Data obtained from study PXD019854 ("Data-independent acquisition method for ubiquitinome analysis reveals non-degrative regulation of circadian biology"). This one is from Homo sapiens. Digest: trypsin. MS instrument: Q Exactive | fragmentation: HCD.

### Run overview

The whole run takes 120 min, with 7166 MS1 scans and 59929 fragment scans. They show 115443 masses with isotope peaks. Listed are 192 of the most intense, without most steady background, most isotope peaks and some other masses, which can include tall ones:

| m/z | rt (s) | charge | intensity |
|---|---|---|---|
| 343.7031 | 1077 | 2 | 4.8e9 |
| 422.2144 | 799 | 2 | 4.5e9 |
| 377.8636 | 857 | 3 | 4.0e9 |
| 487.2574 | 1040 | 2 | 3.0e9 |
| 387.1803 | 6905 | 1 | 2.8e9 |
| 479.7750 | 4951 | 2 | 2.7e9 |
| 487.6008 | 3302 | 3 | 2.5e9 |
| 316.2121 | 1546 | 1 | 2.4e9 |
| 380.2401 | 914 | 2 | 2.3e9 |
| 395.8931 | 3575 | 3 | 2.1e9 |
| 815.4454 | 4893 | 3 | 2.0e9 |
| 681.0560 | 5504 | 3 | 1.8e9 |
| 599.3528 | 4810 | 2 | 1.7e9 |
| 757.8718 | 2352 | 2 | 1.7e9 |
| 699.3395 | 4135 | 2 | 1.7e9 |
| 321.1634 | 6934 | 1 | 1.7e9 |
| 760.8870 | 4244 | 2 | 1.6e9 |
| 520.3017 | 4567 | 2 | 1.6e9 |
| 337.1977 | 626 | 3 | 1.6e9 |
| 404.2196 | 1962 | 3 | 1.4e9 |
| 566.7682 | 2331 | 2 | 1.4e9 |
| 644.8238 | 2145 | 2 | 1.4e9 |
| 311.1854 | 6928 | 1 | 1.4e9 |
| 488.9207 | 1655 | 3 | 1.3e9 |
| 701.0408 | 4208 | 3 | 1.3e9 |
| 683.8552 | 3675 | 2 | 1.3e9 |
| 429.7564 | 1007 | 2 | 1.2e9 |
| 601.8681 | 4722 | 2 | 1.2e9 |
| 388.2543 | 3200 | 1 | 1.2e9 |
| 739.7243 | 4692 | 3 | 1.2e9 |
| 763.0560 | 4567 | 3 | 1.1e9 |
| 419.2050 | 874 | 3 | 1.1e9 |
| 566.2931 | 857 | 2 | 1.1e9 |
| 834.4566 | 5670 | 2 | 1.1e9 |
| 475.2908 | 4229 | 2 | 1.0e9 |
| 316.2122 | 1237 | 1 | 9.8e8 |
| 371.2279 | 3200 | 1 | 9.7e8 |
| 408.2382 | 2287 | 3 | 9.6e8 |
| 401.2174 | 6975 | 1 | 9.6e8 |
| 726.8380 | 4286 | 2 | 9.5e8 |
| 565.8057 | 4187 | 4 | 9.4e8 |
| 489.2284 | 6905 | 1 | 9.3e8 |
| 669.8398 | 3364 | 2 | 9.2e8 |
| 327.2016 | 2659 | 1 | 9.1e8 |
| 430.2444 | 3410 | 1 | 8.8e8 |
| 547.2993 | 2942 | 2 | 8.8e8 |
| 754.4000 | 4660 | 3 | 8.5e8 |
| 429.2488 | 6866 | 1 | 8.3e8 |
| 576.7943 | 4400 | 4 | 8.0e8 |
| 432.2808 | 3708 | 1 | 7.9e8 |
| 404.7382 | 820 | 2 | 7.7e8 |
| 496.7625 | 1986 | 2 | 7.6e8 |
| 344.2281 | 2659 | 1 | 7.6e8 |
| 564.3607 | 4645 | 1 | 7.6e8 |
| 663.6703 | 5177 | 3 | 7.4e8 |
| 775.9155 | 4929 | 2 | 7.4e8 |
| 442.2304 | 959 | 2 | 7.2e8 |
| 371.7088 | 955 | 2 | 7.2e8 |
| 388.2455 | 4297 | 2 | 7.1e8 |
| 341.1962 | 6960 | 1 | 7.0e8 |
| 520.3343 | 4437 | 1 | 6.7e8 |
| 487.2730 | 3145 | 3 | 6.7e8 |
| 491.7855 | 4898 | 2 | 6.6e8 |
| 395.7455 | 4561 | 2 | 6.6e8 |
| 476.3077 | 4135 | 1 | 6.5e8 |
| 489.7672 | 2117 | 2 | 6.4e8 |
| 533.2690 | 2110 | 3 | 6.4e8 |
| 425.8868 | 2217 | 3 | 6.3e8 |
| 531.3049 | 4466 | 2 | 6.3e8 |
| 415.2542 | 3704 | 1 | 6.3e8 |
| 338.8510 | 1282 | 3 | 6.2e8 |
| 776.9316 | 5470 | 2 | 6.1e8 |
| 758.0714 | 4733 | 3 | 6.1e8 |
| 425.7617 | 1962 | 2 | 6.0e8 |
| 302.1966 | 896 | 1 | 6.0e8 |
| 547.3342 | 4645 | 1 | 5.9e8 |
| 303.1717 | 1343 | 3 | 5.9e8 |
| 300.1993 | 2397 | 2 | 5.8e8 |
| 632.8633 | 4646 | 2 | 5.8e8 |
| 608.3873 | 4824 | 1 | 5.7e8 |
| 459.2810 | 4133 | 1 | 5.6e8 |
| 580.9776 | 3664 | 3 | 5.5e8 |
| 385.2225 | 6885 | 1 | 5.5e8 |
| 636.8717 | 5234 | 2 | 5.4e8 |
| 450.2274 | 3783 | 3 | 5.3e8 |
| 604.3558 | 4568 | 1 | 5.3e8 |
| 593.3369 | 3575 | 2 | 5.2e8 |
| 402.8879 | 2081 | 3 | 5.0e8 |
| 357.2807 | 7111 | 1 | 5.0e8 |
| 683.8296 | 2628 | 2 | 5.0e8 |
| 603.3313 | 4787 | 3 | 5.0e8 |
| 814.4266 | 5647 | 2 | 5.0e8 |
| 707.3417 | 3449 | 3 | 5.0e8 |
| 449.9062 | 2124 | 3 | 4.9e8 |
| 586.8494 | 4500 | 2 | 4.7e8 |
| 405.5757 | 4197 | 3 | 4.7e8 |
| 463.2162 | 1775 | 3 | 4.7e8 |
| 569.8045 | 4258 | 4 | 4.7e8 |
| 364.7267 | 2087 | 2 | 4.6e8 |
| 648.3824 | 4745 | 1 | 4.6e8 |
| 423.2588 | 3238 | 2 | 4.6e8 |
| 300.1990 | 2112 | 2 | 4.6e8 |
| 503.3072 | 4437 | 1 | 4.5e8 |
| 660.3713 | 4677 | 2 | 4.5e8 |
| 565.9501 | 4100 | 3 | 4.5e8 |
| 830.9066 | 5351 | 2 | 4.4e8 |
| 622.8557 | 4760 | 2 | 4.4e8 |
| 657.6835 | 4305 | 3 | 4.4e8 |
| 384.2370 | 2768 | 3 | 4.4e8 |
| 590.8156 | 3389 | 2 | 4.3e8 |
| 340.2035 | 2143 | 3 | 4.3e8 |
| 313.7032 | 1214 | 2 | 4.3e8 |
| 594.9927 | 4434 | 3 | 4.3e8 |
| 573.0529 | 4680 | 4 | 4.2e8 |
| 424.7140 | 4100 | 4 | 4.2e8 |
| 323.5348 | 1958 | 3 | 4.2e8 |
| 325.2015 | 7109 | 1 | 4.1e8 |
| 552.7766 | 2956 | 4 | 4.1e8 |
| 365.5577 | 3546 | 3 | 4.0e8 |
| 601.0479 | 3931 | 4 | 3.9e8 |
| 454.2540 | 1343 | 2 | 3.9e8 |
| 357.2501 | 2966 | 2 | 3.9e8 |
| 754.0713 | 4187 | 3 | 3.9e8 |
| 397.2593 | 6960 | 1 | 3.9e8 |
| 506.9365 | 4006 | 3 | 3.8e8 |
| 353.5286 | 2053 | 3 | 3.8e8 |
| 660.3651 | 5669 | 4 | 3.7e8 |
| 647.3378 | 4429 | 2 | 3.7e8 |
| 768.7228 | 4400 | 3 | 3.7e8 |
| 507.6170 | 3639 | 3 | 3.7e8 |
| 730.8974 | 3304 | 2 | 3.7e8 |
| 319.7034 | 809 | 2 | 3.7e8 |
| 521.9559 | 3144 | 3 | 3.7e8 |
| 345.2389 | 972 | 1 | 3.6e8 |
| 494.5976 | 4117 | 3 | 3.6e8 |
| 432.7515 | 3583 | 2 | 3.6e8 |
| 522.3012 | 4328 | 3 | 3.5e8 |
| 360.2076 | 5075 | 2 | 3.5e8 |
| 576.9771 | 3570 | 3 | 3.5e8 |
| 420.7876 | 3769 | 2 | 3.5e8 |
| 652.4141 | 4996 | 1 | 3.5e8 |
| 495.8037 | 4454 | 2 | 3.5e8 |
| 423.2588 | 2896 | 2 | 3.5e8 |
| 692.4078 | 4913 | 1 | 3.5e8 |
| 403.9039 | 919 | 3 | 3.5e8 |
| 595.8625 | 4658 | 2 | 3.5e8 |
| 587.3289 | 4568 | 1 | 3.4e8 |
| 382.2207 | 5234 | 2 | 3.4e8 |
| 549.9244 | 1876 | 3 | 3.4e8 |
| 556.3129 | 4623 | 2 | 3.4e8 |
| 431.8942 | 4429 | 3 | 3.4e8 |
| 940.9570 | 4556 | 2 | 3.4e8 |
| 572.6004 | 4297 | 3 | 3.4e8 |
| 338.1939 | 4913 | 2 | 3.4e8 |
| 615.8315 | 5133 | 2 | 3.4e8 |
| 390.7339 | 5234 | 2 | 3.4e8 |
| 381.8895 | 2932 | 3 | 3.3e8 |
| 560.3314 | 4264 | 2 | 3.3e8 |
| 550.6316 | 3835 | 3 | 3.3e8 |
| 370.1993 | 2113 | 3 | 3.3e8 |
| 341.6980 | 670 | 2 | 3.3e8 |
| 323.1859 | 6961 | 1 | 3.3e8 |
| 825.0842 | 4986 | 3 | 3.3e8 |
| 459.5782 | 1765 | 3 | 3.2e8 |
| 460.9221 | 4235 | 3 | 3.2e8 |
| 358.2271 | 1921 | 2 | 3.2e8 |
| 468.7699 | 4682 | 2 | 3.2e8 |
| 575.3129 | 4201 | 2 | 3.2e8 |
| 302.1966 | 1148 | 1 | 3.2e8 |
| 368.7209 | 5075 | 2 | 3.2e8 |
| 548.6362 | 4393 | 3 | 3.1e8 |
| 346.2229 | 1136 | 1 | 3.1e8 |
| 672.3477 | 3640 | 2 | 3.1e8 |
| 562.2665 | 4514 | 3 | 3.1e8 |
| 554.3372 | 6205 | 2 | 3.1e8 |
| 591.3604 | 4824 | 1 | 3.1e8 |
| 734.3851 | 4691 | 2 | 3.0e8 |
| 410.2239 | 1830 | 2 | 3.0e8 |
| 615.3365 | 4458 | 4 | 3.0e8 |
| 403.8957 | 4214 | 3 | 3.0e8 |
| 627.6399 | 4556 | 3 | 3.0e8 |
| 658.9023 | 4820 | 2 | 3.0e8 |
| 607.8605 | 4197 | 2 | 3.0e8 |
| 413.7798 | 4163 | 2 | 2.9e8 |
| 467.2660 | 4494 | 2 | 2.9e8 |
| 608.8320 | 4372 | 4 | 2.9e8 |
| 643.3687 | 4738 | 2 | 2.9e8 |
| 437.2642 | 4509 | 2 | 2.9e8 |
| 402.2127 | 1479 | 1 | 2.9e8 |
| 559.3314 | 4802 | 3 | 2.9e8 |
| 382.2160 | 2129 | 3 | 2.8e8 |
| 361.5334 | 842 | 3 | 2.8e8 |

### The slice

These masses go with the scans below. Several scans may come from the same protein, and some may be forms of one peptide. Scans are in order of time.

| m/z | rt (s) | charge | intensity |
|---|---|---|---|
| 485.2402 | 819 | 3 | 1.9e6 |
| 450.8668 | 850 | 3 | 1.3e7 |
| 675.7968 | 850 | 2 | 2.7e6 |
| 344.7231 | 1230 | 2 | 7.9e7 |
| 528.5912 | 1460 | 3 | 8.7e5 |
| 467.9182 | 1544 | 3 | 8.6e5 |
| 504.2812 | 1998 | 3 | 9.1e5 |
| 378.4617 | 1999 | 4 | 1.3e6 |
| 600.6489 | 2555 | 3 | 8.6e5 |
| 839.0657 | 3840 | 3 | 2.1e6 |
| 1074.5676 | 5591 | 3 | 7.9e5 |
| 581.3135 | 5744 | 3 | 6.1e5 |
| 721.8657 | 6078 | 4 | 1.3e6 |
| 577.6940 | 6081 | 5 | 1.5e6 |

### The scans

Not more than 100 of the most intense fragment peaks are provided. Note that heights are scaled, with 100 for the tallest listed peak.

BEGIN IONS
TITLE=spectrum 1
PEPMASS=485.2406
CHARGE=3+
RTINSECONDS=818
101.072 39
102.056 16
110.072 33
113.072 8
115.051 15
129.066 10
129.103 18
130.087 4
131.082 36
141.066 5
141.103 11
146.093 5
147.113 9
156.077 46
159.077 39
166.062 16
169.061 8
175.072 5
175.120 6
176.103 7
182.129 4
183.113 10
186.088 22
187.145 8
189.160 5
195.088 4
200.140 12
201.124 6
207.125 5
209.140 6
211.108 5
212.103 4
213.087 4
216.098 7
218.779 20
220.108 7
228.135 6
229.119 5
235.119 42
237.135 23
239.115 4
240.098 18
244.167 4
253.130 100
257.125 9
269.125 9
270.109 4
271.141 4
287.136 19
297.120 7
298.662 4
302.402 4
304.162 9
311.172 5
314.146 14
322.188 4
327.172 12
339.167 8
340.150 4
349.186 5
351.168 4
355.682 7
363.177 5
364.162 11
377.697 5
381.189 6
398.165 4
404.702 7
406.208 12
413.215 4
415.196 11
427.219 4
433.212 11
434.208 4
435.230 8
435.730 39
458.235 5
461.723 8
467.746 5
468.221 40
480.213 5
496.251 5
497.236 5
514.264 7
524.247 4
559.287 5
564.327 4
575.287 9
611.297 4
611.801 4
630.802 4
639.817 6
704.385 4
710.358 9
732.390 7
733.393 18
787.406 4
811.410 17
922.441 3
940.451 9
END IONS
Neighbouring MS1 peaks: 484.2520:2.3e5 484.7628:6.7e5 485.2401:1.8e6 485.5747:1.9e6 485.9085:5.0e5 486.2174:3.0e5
First choice: TGQQVETK(+114.04)SQPH
Chance of being right: 0.99
Lower-ranked matches: nothing close
Explained peaks:
253.130  y2+
156.077  y1+
235.119  y2-H2O+
468.221  y4+
101.072  Imm-Q
159.077  b2+
131.082  a2+
110.072  Imm-H
186.088  int. GQ
287.136  b3+
811.410  y6+
102.056  Imm-E
314.146  int. GQQ
406.208  y6++
200.140  int. QV-CO
415.196  b4+
364.162  y3-NH3+
257.125  int. QQ
575.287  y9-H2O++
269.125  b3-H2O+
940.451  y7+
710.358  y5+
461.723  y7-H2O++
216.098  int. SQ
355.682  y5++
514.264  b5+
381.189  y3+
201.124  int. VE-CO
228.135  int. QV
211.108  int. VE-H2O
559.287  int. TK(+114.04)SQ
141.066  b2-H2O+
229.119  int. VE
363.177  y3-H2O+
458.235  int. K(+114.04)SQ
497.236  b5-NH3+
496.251  b5-H2O+
270.109  b3-NH3+
398.165  b4-NH3+
413.215  int. GQQV
922.441  y7-H2O+

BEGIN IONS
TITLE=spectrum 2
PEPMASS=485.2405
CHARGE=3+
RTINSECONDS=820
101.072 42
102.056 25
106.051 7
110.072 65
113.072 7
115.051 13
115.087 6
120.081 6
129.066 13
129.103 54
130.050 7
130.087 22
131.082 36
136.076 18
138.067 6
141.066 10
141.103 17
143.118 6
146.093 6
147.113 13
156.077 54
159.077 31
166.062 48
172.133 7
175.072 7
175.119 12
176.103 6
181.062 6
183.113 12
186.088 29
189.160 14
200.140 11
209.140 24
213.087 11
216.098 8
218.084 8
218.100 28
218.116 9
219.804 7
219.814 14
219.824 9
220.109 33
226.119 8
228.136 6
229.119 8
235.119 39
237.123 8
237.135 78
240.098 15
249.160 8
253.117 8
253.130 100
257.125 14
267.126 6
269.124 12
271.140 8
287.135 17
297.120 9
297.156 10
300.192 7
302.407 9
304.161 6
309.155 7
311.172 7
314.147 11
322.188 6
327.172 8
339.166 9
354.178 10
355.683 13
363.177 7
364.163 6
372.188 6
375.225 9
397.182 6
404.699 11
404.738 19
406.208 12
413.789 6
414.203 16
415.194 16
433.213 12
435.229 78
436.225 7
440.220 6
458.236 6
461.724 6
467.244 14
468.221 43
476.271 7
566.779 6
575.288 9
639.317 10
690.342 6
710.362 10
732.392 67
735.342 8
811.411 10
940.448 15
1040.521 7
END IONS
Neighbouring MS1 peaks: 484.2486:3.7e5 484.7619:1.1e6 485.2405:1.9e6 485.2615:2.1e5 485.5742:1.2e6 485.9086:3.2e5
Same precursor as scan 1 and at about the same time. Recurring here: scan 1's y1+, y2+, y4+, y5+, y5++, y6+, y6++ and y7+.
First choice: TGQQVETK(+114.04)SQPH
Chance of being right: 0.99
Lower-ranked matches: nothing close
Explained peaks:
253.130  y2+
110.072  Imm-H
156.077  y1+
468.221  y4+
101.072  Imm-Q
235.119  y2-H2O+
131.082  a2+
159.077  b2+
102.056  Imm-E
287.135  b3+
415.194  b4+
940.448  y7+
355.683  y5++
406.208  y6++
269.124  b3-H2O+
314.147  int. GQQ
710.362  y5+
811.411  y6+
639.317  y10-H2O++
141.066  b2-H2O+
575.288  y9-H2O++
363.177  y3-H2O+
461.724  y7-H2O++
138.067  y1-H2O+
397.182  b4-H2O+
364.163  y3-NH3+
458.236  int. K(+114.04)SQ

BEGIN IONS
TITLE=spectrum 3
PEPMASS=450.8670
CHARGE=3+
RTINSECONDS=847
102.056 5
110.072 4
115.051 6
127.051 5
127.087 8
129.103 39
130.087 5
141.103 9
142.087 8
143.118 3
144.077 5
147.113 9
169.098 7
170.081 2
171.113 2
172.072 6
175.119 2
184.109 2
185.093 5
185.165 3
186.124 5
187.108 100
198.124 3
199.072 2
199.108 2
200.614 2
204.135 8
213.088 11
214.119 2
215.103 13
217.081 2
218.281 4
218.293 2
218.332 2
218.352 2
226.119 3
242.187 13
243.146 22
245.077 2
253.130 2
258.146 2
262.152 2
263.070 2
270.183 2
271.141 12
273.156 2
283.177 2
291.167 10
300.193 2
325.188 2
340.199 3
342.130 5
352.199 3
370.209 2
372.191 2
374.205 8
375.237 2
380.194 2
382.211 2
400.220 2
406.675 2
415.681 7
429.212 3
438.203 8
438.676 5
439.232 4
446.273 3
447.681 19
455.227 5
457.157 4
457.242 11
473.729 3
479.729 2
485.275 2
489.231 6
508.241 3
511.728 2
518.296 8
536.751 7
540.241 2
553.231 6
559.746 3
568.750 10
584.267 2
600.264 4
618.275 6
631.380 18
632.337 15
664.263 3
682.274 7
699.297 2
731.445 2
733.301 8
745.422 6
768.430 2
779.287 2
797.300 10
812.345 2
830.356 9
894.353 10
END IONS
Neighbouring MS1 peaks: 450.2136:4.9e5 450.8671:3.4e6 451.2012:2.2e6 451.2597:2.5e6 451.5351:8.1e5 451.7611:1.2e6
First choice: DVK(+114.04)PDEDM(+15.99)SGK
Chance of being right: 0.99
Lower-ranked matches: nothing close
Explained peaks:
187.108  a2+
129.103  y1-H2O+
447.681  y8++
215.103  b2+
457.242  b3+
291.167  y3+
797.300  y7+
894.353  y8+
568.750  y9++
147.113  y1+
830.356  y8-CH4SO+
733.301  y7-CH4SO+
204.135  y2+
374.205  y4-CH4SO+
438.203  y4+
536.751  y9-CH4SO++
415.681  y8-CH4SO++
682.274  y6+
553.231  y5+
618.275  y6-CH4SO+
489.231  y5-CH4SO+
186.124  y2-H2O+
342.130  int. PDE
455.227  int. K(+114.04)PD
438.676  y8-H2O++
130.087  y1-NH3+
102.056  Imm-E
457.157  int. PDED
439.232  b3-H2O+
664.263  y6-H2O+
559.746  y9-H2O++
273.156  y3-H2O+
779.287  y7-H2O+
584.267  int. K(+114.04)PDE

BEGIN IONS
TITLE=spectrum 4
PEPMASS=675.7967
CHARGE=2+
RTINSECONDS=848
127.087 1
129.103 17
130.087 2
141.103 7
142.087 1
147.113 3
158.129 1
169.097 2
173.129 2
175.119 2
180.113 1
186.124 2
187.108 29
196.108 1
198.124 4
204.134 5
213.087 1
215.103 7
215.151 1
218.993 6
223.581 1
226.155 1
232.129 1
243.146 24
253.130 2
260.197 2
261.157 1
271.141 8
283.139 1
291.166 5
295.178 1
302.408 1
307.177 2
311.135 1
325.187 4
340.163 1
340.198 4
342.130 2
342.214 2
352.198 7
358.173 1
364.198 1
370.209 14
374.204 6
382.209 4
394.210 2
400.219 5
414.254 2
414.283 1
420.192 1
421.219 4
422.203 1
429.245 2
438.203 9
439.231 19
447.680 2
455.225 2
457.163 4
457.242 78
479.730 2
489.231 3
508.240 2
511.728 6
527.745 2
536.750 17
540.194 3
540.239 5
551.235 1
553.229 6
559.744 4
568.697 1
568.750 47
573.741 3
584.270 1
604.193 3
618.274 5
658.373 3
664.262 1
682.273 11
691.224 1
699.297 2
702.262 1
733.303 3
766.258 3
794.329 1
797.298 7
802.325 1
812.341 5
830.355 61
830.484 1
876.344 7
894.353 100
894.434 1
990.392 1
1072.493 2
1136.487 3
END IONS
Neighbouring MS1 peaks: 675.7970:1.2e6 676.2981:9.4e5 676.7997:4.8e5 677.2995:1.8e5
The same neutral mass as scan 3, at another charge and at about the same time. The peaks in common include scan 3's y3+, y4+, y5+, y6+, y7+, y8+, y8++ and y9++.
First choice: DVK(+114.04)PDEDM(+15.99)SGK
Chance of being right: 0.99
Lower-ranked matches: nothing close
Explained peaks:
894.353  y8+
457.242  b3+
830.355  y8-CH4SO+
568.750  y9++
187.108  a2+
439.231  b3-H2O+
536.750  y9-CH4SO++
129.103  y1-H2O+
682.273  y6+
438.203  y4+
215.103  b2+
876.344  y8-H2O+
797.298  y7+
374.204  y4-CH4SO+
553.229  y5+
618.274  y6-CH4SO+
204.134  y2+
291.166  y3+
559.744  y9-H2O++
340.198  int. K(+114.04)P
147.113  y1+
733.303  y7-CH4SO+
1136.487  y9+
489.231  y5-CH4SO+
604.193  int. PDEDM(+15.99)
130.087  y1-NH3+
342.130  int. PDE
1072.493  y9-CH4SO+
447.680  y8++
429.245  a3+
186.124  y2-H2O+
455.225  int. K(+114.04)PD
342.214  int. VK(+114.04)
213.087  int. PD
691.224  int. PDEDM(+15.99)S
420.192  y4-H2O+
664.262  y6-H2O+
584.270  int. K(+114.04)PDE

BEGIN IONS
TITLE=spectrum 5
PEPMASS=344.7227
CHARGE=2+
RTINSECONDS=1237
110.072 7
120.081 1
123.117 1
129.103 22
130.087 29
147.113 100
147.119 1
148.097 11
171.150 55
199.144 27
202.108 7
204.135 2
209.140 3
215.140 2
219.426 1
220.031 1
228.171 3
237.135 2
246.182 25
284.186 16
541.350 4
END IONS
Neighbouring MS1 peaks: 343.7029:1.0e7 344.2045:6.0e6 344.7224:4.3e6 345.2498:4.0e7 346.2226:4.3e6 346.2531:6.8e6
First choice: no peptide assigned

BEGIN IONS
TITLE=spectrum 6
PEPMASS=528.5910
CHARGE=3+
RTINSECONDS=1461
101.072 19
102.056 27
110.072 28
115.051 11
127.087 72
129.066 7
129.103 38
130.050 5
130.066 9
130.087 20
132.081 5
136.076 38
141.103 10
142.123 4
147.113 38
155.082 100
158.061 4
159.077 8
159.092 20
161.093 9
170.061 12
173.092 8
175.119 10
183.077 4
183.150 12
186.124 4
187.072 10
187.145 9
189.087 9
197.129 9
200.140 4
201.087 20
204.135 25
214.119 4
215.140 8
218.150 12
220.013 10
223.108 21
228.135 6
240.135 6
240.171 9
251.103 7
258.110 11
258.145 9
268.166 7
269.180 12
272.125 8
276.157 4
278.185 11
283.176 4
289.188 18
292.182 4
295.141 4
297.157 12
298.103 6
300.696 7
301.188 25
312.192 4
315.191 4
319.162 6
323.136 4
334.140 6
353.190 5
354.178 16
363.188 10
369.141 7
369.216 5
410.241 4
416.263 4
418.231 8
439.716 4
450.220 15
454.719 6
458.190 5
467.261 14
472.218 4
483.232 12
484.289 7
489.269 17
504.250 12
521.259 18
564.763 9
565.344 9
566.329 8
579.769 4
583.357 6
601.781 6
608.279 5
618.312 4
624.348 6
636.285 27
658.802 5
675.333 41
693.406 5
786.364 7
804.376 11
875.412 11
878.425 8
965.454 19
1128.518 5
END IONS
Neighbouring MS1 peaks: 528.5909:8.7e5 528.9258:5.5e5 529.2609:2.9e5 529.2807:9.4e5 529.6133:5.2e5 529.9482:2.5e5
First choice: GPITSYSK(+114.04)DASSEK
Chance of being right: 0.99
Lower-ranked matches: nothing close
Explained peaks:
155.082  b2+
127.087  a2+
129.103  y1-H2O+
147.113  y1+
136.076  Imm-Y
636.285  y6+
102.056  Imm-E
130.087  y1-NH3+
965.454  y8+
521.259  y5+
450.220  y4+
483.232  y8++
363.188  y3+
240.171  a3+
564.763  y9++
258.145  y2-H2O+
173.092  y3-H2O++
878.425  y7+
268.166  b3+
369.216  b4+
658.802  y11++
1128.518  y9+
608.279  y10++
276.157  y2+
312.192  int. PIT
439.716  y7++

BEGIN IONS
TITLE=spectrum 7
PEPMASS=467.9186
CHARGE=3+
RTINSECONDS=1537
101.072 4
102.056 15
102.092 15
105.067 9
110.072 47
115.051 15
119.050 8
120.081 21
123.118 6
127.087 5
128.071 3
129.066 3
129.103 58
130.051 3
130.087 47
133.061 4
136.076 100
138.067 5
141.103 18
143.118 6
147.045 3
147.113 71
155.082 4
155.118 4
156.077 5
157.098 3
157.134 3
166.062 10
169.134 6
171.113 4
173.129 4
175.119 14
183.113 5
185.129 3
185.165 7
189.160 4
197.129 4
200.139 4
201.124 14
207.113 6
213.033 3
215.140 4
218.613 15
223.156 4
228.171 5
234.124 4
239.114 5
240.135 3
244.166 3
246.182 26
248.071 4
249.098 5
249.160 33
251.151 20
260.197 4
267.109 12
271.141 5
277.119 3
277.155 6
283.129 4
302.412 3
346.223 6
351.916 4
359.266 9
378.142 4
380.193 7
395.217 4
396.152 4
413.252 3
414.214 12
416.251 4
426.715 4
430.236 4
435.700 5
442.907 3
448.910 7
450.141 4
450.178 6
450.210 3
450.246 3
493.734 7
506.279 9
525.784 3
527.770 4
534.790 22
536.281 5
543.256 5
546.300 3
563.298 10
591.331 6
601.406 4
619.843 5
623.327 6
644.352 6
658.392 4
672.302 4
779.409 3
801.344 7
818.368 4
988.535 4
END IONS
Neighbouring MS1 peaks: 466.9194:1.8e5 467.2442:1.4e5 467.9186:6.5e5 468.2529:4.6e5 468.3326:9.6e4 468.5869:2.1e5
First choice: YLHEEEK(+114.04)IVK
Chance of being right: 0.99
Lower-ranked matches: nothing close
Explained peaks:
136.076  Imm-Y
147.113  y1+
129.103  y1-H2O+
130.087  y1-NH3+
110.072  Imm-H
249.160  a2+
246.182  y2+
251.151  int. LH
102.056  Imm-E
414.214  b3+
267.109  int. HE
563.298  y8++
359.266  y3+
801.344  b6+
380.193  int. LHE
277.155  b2+
619.843  y9++
228.171  y2-H2O+
249.098  int. HE-H2O
239.114  int. HE-CO
543.256  b4+
223.156  int. LH-CO
601.406  y4+
672.302  b5+
988.535  y7+
396.152  int. HEE
378.142  int. HEE-H2O

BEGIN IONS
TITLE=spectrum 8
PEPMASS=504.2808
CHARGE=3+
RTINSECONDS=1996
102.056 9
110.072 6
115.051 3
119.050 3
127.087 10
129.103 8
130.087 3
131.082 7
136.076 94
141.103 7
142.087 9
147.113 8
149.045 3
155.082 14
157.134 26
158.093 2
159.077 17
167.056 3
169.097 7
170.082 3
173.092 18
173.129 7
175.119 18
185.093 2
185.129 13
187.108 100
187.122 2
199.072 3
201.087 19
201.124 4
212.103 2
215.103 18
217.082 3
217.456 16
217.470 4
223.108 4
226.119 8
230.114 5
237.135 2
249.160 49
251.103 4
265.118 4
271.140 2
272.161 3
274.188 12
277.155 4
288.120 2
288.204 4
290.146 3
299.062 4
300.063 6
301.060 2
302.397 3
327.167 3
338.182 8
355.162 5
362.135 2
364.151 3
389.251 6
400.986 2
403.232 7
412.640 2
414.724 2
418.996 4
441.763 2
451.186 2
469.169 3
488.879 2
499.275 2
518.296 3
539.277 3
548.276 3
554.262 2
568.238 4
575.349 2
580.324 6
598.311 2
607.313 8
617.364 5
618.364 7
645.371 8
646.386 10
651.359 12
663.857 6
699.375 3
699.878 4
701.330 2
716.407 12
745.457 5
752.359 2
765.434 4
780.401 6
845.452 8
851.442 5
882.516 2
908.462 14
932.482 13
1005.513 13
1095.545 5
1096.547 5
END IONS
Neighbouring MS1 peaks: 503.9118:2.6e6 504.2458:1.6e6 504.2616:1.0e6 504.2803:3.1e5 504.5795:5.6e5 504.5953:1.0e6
First choice: LAISEDHVASVK(+114.04)K
Chance of being right: 0.90
Lower-ranked matches: nothing close
Explained peaks:
157.134  a2+
185.129  b2+
646.386  y5+
102.056  Imm-E
607.313  y10++
129.103  y1-H2O+
147.113  y1+
110.072  Imm-H
663.857  y11++
389.251  y2+
745.457  y6+
699.878  y12++ isotope
699.375  y12++
130.087  y1-NH3+
441.763  y7++
575.349  y4+
882.516  y7+
499.275  y8++
598.311  y10-H2O++

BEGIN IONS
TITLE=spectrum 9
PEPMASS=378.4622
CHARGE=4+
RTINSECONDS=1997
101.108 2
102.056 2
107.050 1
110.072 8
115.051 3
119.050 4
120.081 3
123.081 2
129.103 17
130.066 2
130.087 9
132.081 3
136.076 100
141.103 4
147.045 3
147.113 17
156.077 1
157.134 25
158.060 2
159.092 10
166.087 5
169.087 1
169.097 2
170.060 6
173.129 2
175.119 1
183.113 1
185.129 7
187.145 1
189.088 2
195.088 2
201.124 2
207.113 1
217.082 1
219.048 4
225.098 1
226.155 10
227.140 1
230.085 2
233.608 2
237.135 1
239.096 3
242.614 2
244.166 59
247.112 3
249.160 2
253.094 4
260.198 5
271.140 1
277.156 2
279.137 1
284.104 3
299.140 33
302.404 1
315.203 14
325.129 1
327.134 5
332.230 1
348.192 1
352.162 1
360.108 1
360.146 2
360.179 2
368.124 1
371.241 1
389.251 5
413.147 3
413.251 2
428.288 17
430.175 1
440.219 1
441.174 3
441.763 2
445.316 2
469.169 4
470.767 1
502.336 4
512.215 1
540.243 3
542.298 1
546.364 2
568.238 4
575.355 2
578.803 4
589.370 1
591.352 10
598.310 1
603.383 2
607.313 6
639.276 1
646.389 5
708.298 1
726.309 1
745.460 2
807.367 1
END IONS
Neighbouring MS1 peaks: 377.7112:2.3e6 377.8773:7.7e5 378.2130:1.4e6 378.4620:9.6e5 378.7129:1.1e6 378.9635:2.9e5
Same neutral mass as scan 8, in a different charge state and at about the same time. Recurring here: that scan's b2+, y1+, y2+, y4+, y5+, y6+, y7++ and y10++.
First choice: LAISEDHVASVK(+114.04)K
Chance of being right: 0.99
Lower-ranked matches: nothing close
Explained peaks:
157.134  a2+
147.113  y1+
129.103  y1-H2O+
130.087  y1-NH3+
110.072  Imm-H
185.129  b2+
607.313  y10++
646.389  y5+
389.251  y2+
249.160  y6+++
101.108  Imm-K
745.460  y6+
575.355  y4+
441.763  y7++
102.056  Imm-E
371.241  y2-H2O+
598.310  y10-H2O++

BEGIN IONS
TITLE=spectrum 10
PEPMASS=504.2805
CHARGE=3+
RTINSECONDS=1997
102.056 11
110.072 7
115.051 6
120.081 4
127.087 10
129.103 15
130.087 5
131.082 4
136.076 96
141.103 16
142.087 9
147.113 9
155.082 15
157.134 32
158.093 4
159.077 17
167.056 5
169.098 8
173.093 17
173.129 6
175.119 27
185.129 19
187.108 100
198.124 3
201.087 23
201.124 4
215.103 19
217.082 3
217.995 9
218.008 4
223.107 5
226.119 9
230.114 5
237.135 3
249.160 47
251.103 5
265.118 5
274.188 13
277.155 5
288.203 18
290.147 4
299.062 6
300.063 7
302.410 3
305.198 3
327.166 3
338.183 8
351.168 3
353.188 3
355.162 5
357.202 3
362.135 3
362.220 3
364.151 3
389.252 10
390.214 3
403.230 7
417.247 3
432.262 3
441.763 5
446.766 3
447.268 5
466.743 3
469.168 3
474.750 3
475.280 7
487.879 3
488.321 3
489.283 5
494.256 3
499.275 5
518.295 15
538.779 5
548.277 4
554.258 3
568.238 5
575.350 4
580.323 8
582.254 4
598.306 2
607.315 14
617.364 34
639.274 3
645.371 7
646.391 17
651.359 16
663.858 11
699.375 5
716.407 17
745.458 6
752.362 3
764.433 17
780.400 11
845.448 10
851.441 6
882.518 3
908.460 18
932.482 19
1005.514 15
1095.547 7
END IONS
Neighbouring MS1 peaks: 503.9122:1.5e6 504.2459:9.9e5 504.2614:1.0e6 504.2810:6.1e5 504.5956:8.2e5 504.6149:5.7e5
Same neutral mass as scan 9, in a different charge state and at about the same time. The peaks in common include scan 9's b2+, y1+, y2+, y4+, y5+, y6+, y7++ and y10++.
First choice: LAISEDHVASVK(+114.04)K
Chance of being right: 0.99
Lower-ranked matches: nothing close
Explained peaks:
157.134  a2+
185.129  b2+
646.391  y5+
129.103  y1-H2O+
607.315  y10++
663.858  y11++
102.056  Imm-E
389.252  y2+
147.113  y1+
110.072  Imm-H
745.458  y6+
699.375  y12++
499.275  y8++
130.087  y1-NH3+
441.763  y7++
575.350  y4+
488.321  y3+
882.518  y7+
598.306  y10-H2O++

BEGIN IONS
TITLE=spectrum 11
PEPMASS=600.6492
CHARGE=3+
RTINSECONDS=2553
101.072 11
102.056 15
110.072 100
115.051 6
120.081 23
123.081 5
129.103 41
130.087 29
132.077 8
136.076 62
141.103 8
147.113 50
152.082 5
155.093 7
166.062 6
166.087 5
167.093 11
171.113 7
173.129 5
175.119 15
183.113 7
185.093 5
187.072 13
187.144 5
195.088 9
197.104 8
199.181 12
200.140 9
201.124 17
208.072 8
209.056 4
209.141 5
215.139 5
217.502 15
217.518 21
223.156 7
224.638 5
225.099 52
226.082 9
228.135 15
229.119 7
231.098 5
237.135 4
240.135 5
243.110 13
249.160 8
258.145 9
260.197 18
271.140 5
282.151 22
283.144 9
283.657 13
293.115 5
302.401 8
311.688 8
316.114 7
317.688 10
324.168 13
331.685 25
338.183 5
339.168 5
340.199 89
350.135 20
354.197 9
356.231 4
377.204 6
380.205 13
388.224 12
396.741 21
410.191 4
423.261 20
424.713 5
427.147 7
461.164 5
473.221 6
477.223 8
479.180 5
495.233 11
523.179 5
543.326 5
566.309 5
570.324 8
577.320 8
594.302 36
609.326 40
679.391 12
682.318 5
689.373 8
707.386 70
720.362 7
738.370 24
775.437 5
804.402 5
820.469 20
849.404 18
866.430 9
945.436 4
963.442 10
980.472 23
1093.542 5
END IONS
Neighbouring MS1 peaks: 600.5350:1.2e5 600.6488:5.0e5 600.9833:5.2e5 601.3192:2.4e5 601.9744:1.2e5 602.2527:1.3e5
First choice: HK(+114.04)DVIINQEGEYIK
Chance of being right: 0.99
Lower-ranked matches: nothing close
Explained peaks:
110.072  Imm-H
707.386  b5+
136.076  Imm-Y
147.113  y1+
129.103  y1-H2O+
609.326  y5+
594.302  b4+
130.087  y1-NH3+
738.370  y6+
980.472  y8+
820.469  b6+
423.261  y3+
350.135  int. GEY
260.197  y2+
849.404  y7-NH3+
228.135  int. IN
102.056  Imm-E
243.110  int. NQ
187.072  int. EG
380.205  b2+
679.391  a5+
101.072  Imm-Q
495.233  b3+
963.442  y8-NH3+
866.430  y7+
200.140  int. IN-CO
354.197  b5++
477.223  b3-H2O+
570.324  int. K(+114.04)DVI
689.373  b5-H2O+
720.362  y6-H2O+
316.114  int. EGE
293.115  int. EY
479.180  int. EGEY
424.713  y7-H2O++
566.309  a4+
Likely also present: SHVETAGHNIDTC(+57.02)YHVSITEK [z=4] - b2+ 225.099, b3+ 324.168, y3+ 377.204, y5+ 577.320, b7+ 682.318

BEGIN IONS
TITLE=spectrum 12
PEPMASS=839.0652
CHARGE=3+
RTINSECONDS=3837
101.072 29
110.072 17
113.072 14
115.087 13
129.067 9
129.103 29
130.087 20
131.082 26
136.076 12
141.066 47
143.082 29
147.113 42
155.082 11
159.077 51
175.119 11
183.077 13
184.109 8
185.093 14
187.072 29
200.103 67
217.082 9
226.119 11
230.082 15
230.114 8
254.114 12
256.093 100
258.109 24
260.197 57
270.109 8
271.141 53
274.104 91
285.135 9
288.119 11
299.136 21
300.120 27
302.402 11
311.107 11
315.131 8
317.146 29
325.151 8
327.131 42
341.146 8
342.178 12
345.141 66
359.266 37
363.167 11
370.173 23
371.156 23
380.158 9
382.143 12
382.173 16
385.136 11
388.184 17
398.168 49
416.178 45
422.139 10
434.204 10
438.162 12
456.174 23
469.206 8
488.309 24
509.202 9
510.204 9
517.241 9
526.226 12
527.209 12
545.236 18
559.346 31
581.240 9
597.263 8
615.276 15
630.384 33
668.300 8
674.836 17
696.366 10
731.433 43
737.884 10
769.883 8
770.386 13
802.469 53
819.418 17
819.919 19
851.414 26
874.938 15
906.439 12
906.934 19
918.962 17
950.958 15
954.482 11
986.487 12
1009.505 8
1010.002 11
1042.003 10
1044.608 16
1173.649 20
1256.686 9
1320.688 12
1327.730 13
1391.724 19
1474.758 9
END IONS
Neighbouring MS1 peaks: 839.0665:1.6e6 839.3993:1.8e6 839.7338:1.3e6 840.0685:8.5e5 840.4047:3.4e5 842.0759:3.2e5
First choice: GTDAAQAAQYM(+15.99)AM(+15.99)EK(+114.04)ATAAEVLK
Chance of being right: 0.99
Lower-ranked matches: nothing close
Explained peaks:
256.093  b3-H2O+
274.104  b3+
200.103  int. AQ
345.141  b4+
260.197  y2+
271.141  int. AAQ
802.469  y8+
159.077  b2+
398.168  b5-H2O+
141.066  b2-H2O+
416.178  b5+
731.433  y7+
147.113  y1+
327.131  b4-H2O+
359.266  y3+
630.384  y6+
559.346  y5+
143.082  int. AA
129.103  y1-H2O+
101.072  Imm-Q
187.072  int. DA
317.146  a4+
131.082  a2+
851.414  y14++
258.109  int. DAA
488.309  y4+
1173.649  y10+
130.087  y1-NH3+
1391.724  y12+
819.919  y14-CH4SO++ isotope
906.934  y15-NH3++
918.962  y16-CH4SO++
388.184  a5+
819.418  y14-CH4SO++
1044.608  y9+
950.958  y16++
615.276  b7+
1327.730  y12-CH4SO+
770.386  y13++ isotope
115.087  int. AA-CO
136.076  Imm-Y
1320.688  y11+
986.487  y17++
906.439  y15-H2O++
526.226  b6-H2O+
382.143  int. YM(+15.99)A
342.178  int. AAQA
527.209  b6-NH3+
311.107  int. YM(+15.99)
363.167  int. AQY
954.482  y17-CH4SO++
288.119  int. TDA
434.204  int. AAQY
696.366  y12++
737.884  y13-CH4SO++
1042.003  y18-NH3++
510.204  int. AQYM(+15.99)
217.082  int. TD
1474.758  y13-CH4SO+
1256.686  y11-CH4SO+
597.263  b7-H2O+
769.883  y13++
270.109  int. TDA-H2O
668.300  b8-H2O+

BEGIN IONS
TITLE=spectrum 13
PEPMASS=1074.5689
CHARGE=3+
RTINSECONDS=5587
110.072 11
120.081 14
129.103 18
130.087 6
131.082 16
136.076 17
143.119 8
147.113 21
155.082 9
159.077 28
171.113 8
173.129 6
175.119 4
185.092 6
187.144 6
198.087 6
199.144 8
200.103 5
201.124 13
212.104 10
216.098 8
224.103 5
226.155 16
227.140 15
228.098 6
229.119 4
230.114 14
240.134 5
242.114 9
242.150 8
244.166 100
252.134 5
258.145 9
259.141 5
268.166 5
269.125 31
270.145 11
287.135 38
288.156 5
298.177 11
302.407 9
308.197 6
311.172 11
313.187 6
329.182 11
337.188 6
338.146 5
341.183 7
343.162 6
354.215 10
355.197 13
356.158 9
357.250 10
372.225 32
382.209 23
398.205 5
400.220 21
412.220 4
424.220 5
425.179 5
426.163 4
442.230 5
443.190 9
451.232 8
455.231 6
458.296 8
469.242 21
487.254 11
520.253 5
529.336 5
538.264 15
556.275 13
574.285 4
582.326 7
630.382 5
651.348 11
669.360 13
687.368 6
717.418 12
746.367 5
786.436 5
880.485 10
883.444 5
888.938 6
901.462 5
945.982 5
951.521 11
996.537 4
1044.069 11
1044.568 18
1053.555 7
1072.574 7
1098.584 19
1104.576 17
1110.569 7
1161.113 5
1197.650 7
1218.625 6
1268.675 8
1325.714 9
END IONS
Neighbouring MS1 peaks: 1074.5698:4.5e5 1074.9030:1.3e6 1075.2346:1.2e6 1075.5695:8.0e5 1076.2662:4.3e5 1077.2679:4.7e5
First choice: SAAGLSSLVDLGPPLM(+15.99)EK(+114.04)QVFAYSTATIPK
Chance of being right: 0.99
Lower-ranked matches: nothing close
Explained peaks:
244.166  y2+
287.135  b4+
372.225  a5+
269.125  b4-H2O+
159.077  b2+
382.209  b5-H2O+
400.220  b5+
147.113  y1+
469.242  b6-H2O+
1098.584  y10+
129.103  y1-H2O+
1104.576  y19++
136.076  Imm-Y
226.155  y2-H2O+
131.082  a2+
227.140  y2-NH3+
120.081  Imm-F
230.114  b3+
669.360  b8-H2O+
556.275  b7-H2O+
201.124  int. LS
717.418  y7+
951.521  y9+
329.182  int. AGLS
487.254  b6+
270.145  int. LSS-H2O
880.485  y8+
357.250  y3+
212.104  b3-H2O+
1325.714  y12+
258.145  int. GLS
155.082  int. GP
171.113  int. GL
242.150  int. AGL
458.296  y4+
143.119  int. GL-CO
1072.574  y19-CH4SO++
1053.555  b12-H2O+
1197.650  y11+
687.368  b8+
130.087  y1-NH3+
313.187  int. AAGL
308.197  int. PPL
173.129  int. LS-CO
1218.625  y21++
455.231  int. PPLM(+15.99)
288.156  int. LSS
786.436  b9+
240.134  int. GLS-H2O
252.134  int. GPP
200.103  int. AAG
1161.113  y20++
901.462  b10+
630.382  y6+
259.141  a4+
529.336  y5+
268.166  int. LGP
996.537  b11-H2O+
229.119  int. DL
574.285  b7+

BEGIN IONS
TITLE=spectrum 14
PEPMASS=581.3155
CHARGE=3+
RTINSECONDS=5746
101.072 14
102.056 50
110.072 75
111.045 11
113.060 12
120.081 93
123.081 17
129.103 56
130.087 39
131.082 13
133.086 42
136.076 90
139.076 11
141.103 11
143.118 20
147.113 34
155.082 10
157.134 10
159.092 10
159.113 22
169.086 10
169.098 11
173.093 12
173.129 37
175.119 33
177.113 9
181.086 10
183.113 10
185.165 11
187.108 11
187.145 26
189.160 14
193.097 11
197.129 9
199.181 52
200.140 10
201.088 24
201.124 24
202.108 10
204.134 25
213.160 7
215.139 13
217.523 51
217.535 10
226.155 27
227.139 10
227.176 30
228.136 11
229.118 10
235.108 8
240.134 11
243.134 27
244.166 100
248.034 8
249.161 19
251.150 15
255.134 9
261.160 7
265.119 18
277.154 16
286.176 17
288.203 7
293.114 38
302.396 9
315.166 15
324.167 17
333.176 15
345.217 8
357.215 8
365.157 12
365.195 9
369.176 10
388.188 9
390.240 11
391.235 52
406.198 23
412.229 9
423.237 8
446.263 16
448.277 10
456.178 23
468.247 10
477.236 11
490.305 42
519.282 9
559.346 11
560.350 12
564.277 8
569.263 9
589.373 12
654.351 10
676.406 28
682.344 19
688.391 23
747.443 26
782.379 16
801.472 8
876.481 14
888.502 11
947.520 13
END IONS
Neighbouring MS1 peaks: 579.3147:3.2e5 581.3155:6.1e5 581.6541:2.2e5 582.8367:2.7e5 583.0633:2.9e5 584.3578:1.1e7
First choice: ILYEYLAEASVVFPK
Chance of being right: 0.90
Lower-ranked matches: nothing close
Explained peaks:
244.166  y2+
120.081  Imm-F
136.076  Imm-Y
129.103  y1-H2O+
391.235  y3+
199.181  a2+
102.056  Imm-E
490.305  y4+
130.087  y1-NH3+
147.113  y1+
227.176  b2+
676.406  y6+
226.155  y2-H2O+
747.443  y7+
456.178  int. YEY
406.198  int. LYE
682.344  b5+
286.176  int. SVV
876.481  y8+
947.520  y9+
589.373  y5+
390.240  b3+
477.236  int. EYLA
227.139  y2-NH3+
654.351  a5+
569.263  int. LYEY
519.282  b4+
388.188  int. LYE-H2O
357.215  int. ASVV

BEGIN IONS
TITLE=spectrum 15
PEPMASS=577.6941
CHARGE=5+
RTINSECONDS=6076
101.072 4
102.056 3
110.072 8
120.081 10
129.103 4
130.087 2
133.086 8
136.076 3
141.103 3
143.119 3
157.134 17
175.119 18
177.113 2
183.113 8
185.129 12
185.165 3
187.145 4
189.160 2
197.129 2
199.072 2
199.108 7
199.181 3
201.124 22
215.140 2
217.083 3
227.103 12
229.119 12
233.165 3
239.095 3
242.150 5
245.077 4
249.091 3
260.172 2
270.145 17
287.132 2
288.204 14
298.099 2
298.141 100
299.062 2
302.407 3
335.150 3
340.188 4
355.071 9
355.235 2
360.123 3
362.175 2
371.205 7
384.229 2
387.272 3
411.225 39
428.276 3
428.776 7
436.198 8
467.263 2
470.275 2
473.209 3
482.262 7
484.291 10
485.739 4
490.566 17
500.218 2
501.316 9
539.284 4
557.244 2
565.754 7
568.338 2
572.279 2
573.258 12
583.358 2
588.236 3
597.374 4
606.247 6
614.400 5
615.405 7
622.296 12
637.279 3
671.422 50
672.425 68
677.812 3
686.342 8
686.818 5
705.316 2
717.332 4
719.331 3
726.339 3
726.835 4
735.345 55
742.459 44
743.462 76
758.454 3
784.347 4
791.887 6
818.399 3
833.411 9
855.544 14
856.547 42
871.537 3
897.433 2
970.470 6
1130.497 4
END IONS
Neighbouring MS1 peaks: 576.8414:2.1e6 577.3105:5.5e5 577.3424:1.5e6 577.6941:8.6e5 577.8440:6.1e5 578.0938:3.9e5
First choice: LDETM(+15.99)LVK(+114.04)QLLPEIC(+57.02)HFLHTC(+57.02)R at M+1
Chance of being right: 0.99
Lower-ranked matches: nothing close
Explained peaks:
735.345  y11++
201.124  a2+
175.119  y1+
490.566  y11+++
229.119  b2+
622.296  y9++
573.258  y4+
484.291  int. K(+114.04)QL
120.081  Imm-F
833.411  y6+
686.342  y5+
436.198  y3+
110.072  Imm-H
565.754  y8++
970.470  y7+
606.247  b5+
791.887  y12++
686.818  y10++
485.739  y7++
101.072  Imm-Q
1130.497  y8+
597.374  int. K(+114.04)QLL
340.188  int. LPE
784.347  int. PEIC(+57.02)HF
726.835  y11-NH3++
818.399  b7+
637.279  int. PEIC(+57.02)H
335.150  y2+
726.339  y11-H2O++
102.056  Imm-E
719.331  b6+
677.812  y10-H2O++
588.236  b5-H2O+
583.358  int. LVK(+114.04)Q
362.175  int. TM(+15.99)L
287.132  y4++
470.275  int. VK(+114.04)Q
500.218  int. PEIC(+57.02)
557.244  y8-NH3++
355.235  int. QLL

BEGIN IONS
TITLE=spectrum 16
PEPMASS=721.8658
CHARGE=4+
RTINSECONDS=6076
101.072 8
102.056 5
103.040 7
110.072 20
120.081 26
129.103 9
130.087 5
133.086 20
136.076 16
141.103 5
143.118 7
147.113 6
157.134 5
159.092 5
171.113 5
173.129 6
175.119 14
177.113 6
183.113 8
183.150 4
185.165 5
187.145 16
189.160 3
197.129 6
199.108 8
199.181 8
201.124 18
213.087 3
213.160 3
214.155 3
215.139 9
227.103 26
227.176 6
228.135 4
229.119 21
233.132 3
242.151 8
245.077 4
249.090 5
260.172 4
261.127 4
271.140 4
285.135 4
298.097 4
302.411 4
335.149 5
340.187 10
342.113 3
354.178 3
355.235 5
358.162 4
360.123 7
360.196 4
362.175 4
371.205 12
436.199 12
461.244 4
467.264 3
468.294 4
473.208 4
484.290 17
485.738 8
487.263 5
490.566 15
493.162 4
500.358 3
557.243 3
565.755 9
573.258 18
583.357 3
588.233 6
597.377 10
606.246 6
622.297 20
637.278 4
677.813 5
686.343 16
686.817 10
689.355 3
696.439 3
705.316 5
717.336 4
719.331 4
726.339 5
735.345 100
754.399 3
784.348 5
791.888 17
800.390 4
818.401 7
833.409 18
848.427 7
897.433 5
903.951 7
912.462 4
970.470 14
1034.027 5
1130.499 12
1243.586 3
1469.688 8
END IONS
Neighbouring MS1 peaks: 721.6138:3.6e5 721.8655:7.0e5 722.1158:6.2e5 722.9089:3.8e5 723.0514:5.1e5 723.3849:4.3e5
First choice: LDETM(+15.99)LVK(+114.04)QLLPEIC(+57.02)HFLHTC(+57.02)R at M+1
Chance of being right: 0.99
Lower-ranked matches: nothing close
Explained peaks:
735.345  y11++
120.081  Imm-F
227.103  int. PE
229.119  b2+
622.297  y9++
110.072  Imm-H
573.258  y4+
833.409  y6+
201.124  a2+
791.888  y12++
484.290  int. K(+114.04)QL
686.343  y5+
490.566  y11+++
175.119  y1+
970.470  y7+
1130.499  y8+
371.205  int. K(+114.04)Q
436.199  y3+
597.377  int. K(+114.04)QLL
340.187  int. LPE
686.817  y10++
565.755  y8++
242.151  int. QL
1469.688  y11+
199.108  int. PE-CO
199.181  int. LL-CO
101.072  Imm-Q
485.738  y7++
848.427  y13++
903.951  y14-NH3++
818.401  b7+
588.233  b5-H2O+
227.176  int. LL
606.246  b5+
726.339  y11-H2O++
784.348  int. PEIC(+57.02)HF
102.056  Imm-E
355.235  int. QLL
185.165  int. LV-CO
249.090  int. TM(+15.99)
677.813  y10-H2O++
335.149  y2+
637.278  int. PEIC(+57.02)H
245.077  int. DE
362.175  int. TM(+15.99)L
800.390  b7-H2O+
298.097  int. C(+57.02)H
360.196  int. M(+15.99)LV
912.462  y14++
261.127  int. M(+15.99)L
493.162  int. DETM(+15.99)
461.244  int. TM(+15.99)LV
358.162  b3+
285.135  int. HF
719.331  b6+
689.355  y15+++
557.243  y8-NH3++
583.357  int. LVK(+114.04)Q
1243.586  y9+
214.155  int. QL-CO
213.160  int. LV
233.132  int. M(+15.99)L-CO
754.399  b7-CH4SO+

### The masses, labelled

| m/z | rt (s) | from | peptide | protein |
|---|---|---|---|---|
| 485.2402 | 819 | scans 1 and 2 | TGQQVETK(+114.04)SQPH | KIAA1217 |
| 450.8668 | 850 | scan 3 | DVK(+114.04)PDEDM(+15.99)SGK | KIAA1217 |
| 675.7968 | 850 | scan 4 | DVK(+114.04)PDEDM(+15.99)SGK | KIAA1217 |
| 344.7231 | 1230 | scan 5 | unknown | - |
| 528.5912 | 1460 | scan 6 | GPITSYSK(+114.04)DASSEK | KIAA1217 |
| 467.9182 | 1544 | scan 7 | YLHEEEK(+114.04)IVK | KIAA1217 |
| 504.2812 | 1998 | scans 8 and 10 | LAISEDHVASVK(+114.04)K | EML4 |
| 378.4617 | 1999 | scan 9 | LAISEDHVASVK(+114.04)K | EML4 |
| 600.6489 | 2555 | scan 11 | HK(+114.04)DVIINQEGEYIK | EML4 |
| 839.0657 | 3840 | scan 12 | GTDAAQAAQYM(+15.99)AM(+15.99)EK(+114.04)ATAAEVLK | KIAA1217 |
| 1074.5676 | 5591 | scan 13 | SAAGLSSLVDLGPPLM(+15.99)EK(+114.04)QVFAYSTATIPK | KIAA1217 |
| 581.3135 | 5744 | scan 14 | ILYEYLAEASVVFPK | NF1 |
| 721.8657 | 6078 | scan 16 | LDETM(+15.99)LVK(+114.04)QLLPEIC(+57.02)HFLHTC(+57.02)R at M+1 | NF1 |
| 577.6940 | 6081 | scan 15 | LDETM(+15.99)LVK(+114.04)QLLPEIC(+57.02)HFLHTC(+57.02)R at M+1 | NF1 |

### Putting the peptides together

- Scans 1, 2, 3, 4, 6, 7, 12 and 13: 6 peptides of Sickle tail protein homolog (KIAA1217, Q5T5P2). These scans cover residues 372-382, 526-555, 584-597, 714-723, 828-850 and 1513-1524 of its 1943 residues.
- Scans 8, 9, 10 and 11: 2 peptides of Echinoderm microtubule-associated protein-like 4 (EML4, Q9HC35). These scans cover residues 52-64 and 215-228 of its 981 residues.
- Scans 14, 15 and 16: 2 peptides of Neurofibromin (NF1, P21359). These scans cover residues 104-125 and 2638-2652 of its 2839 residues.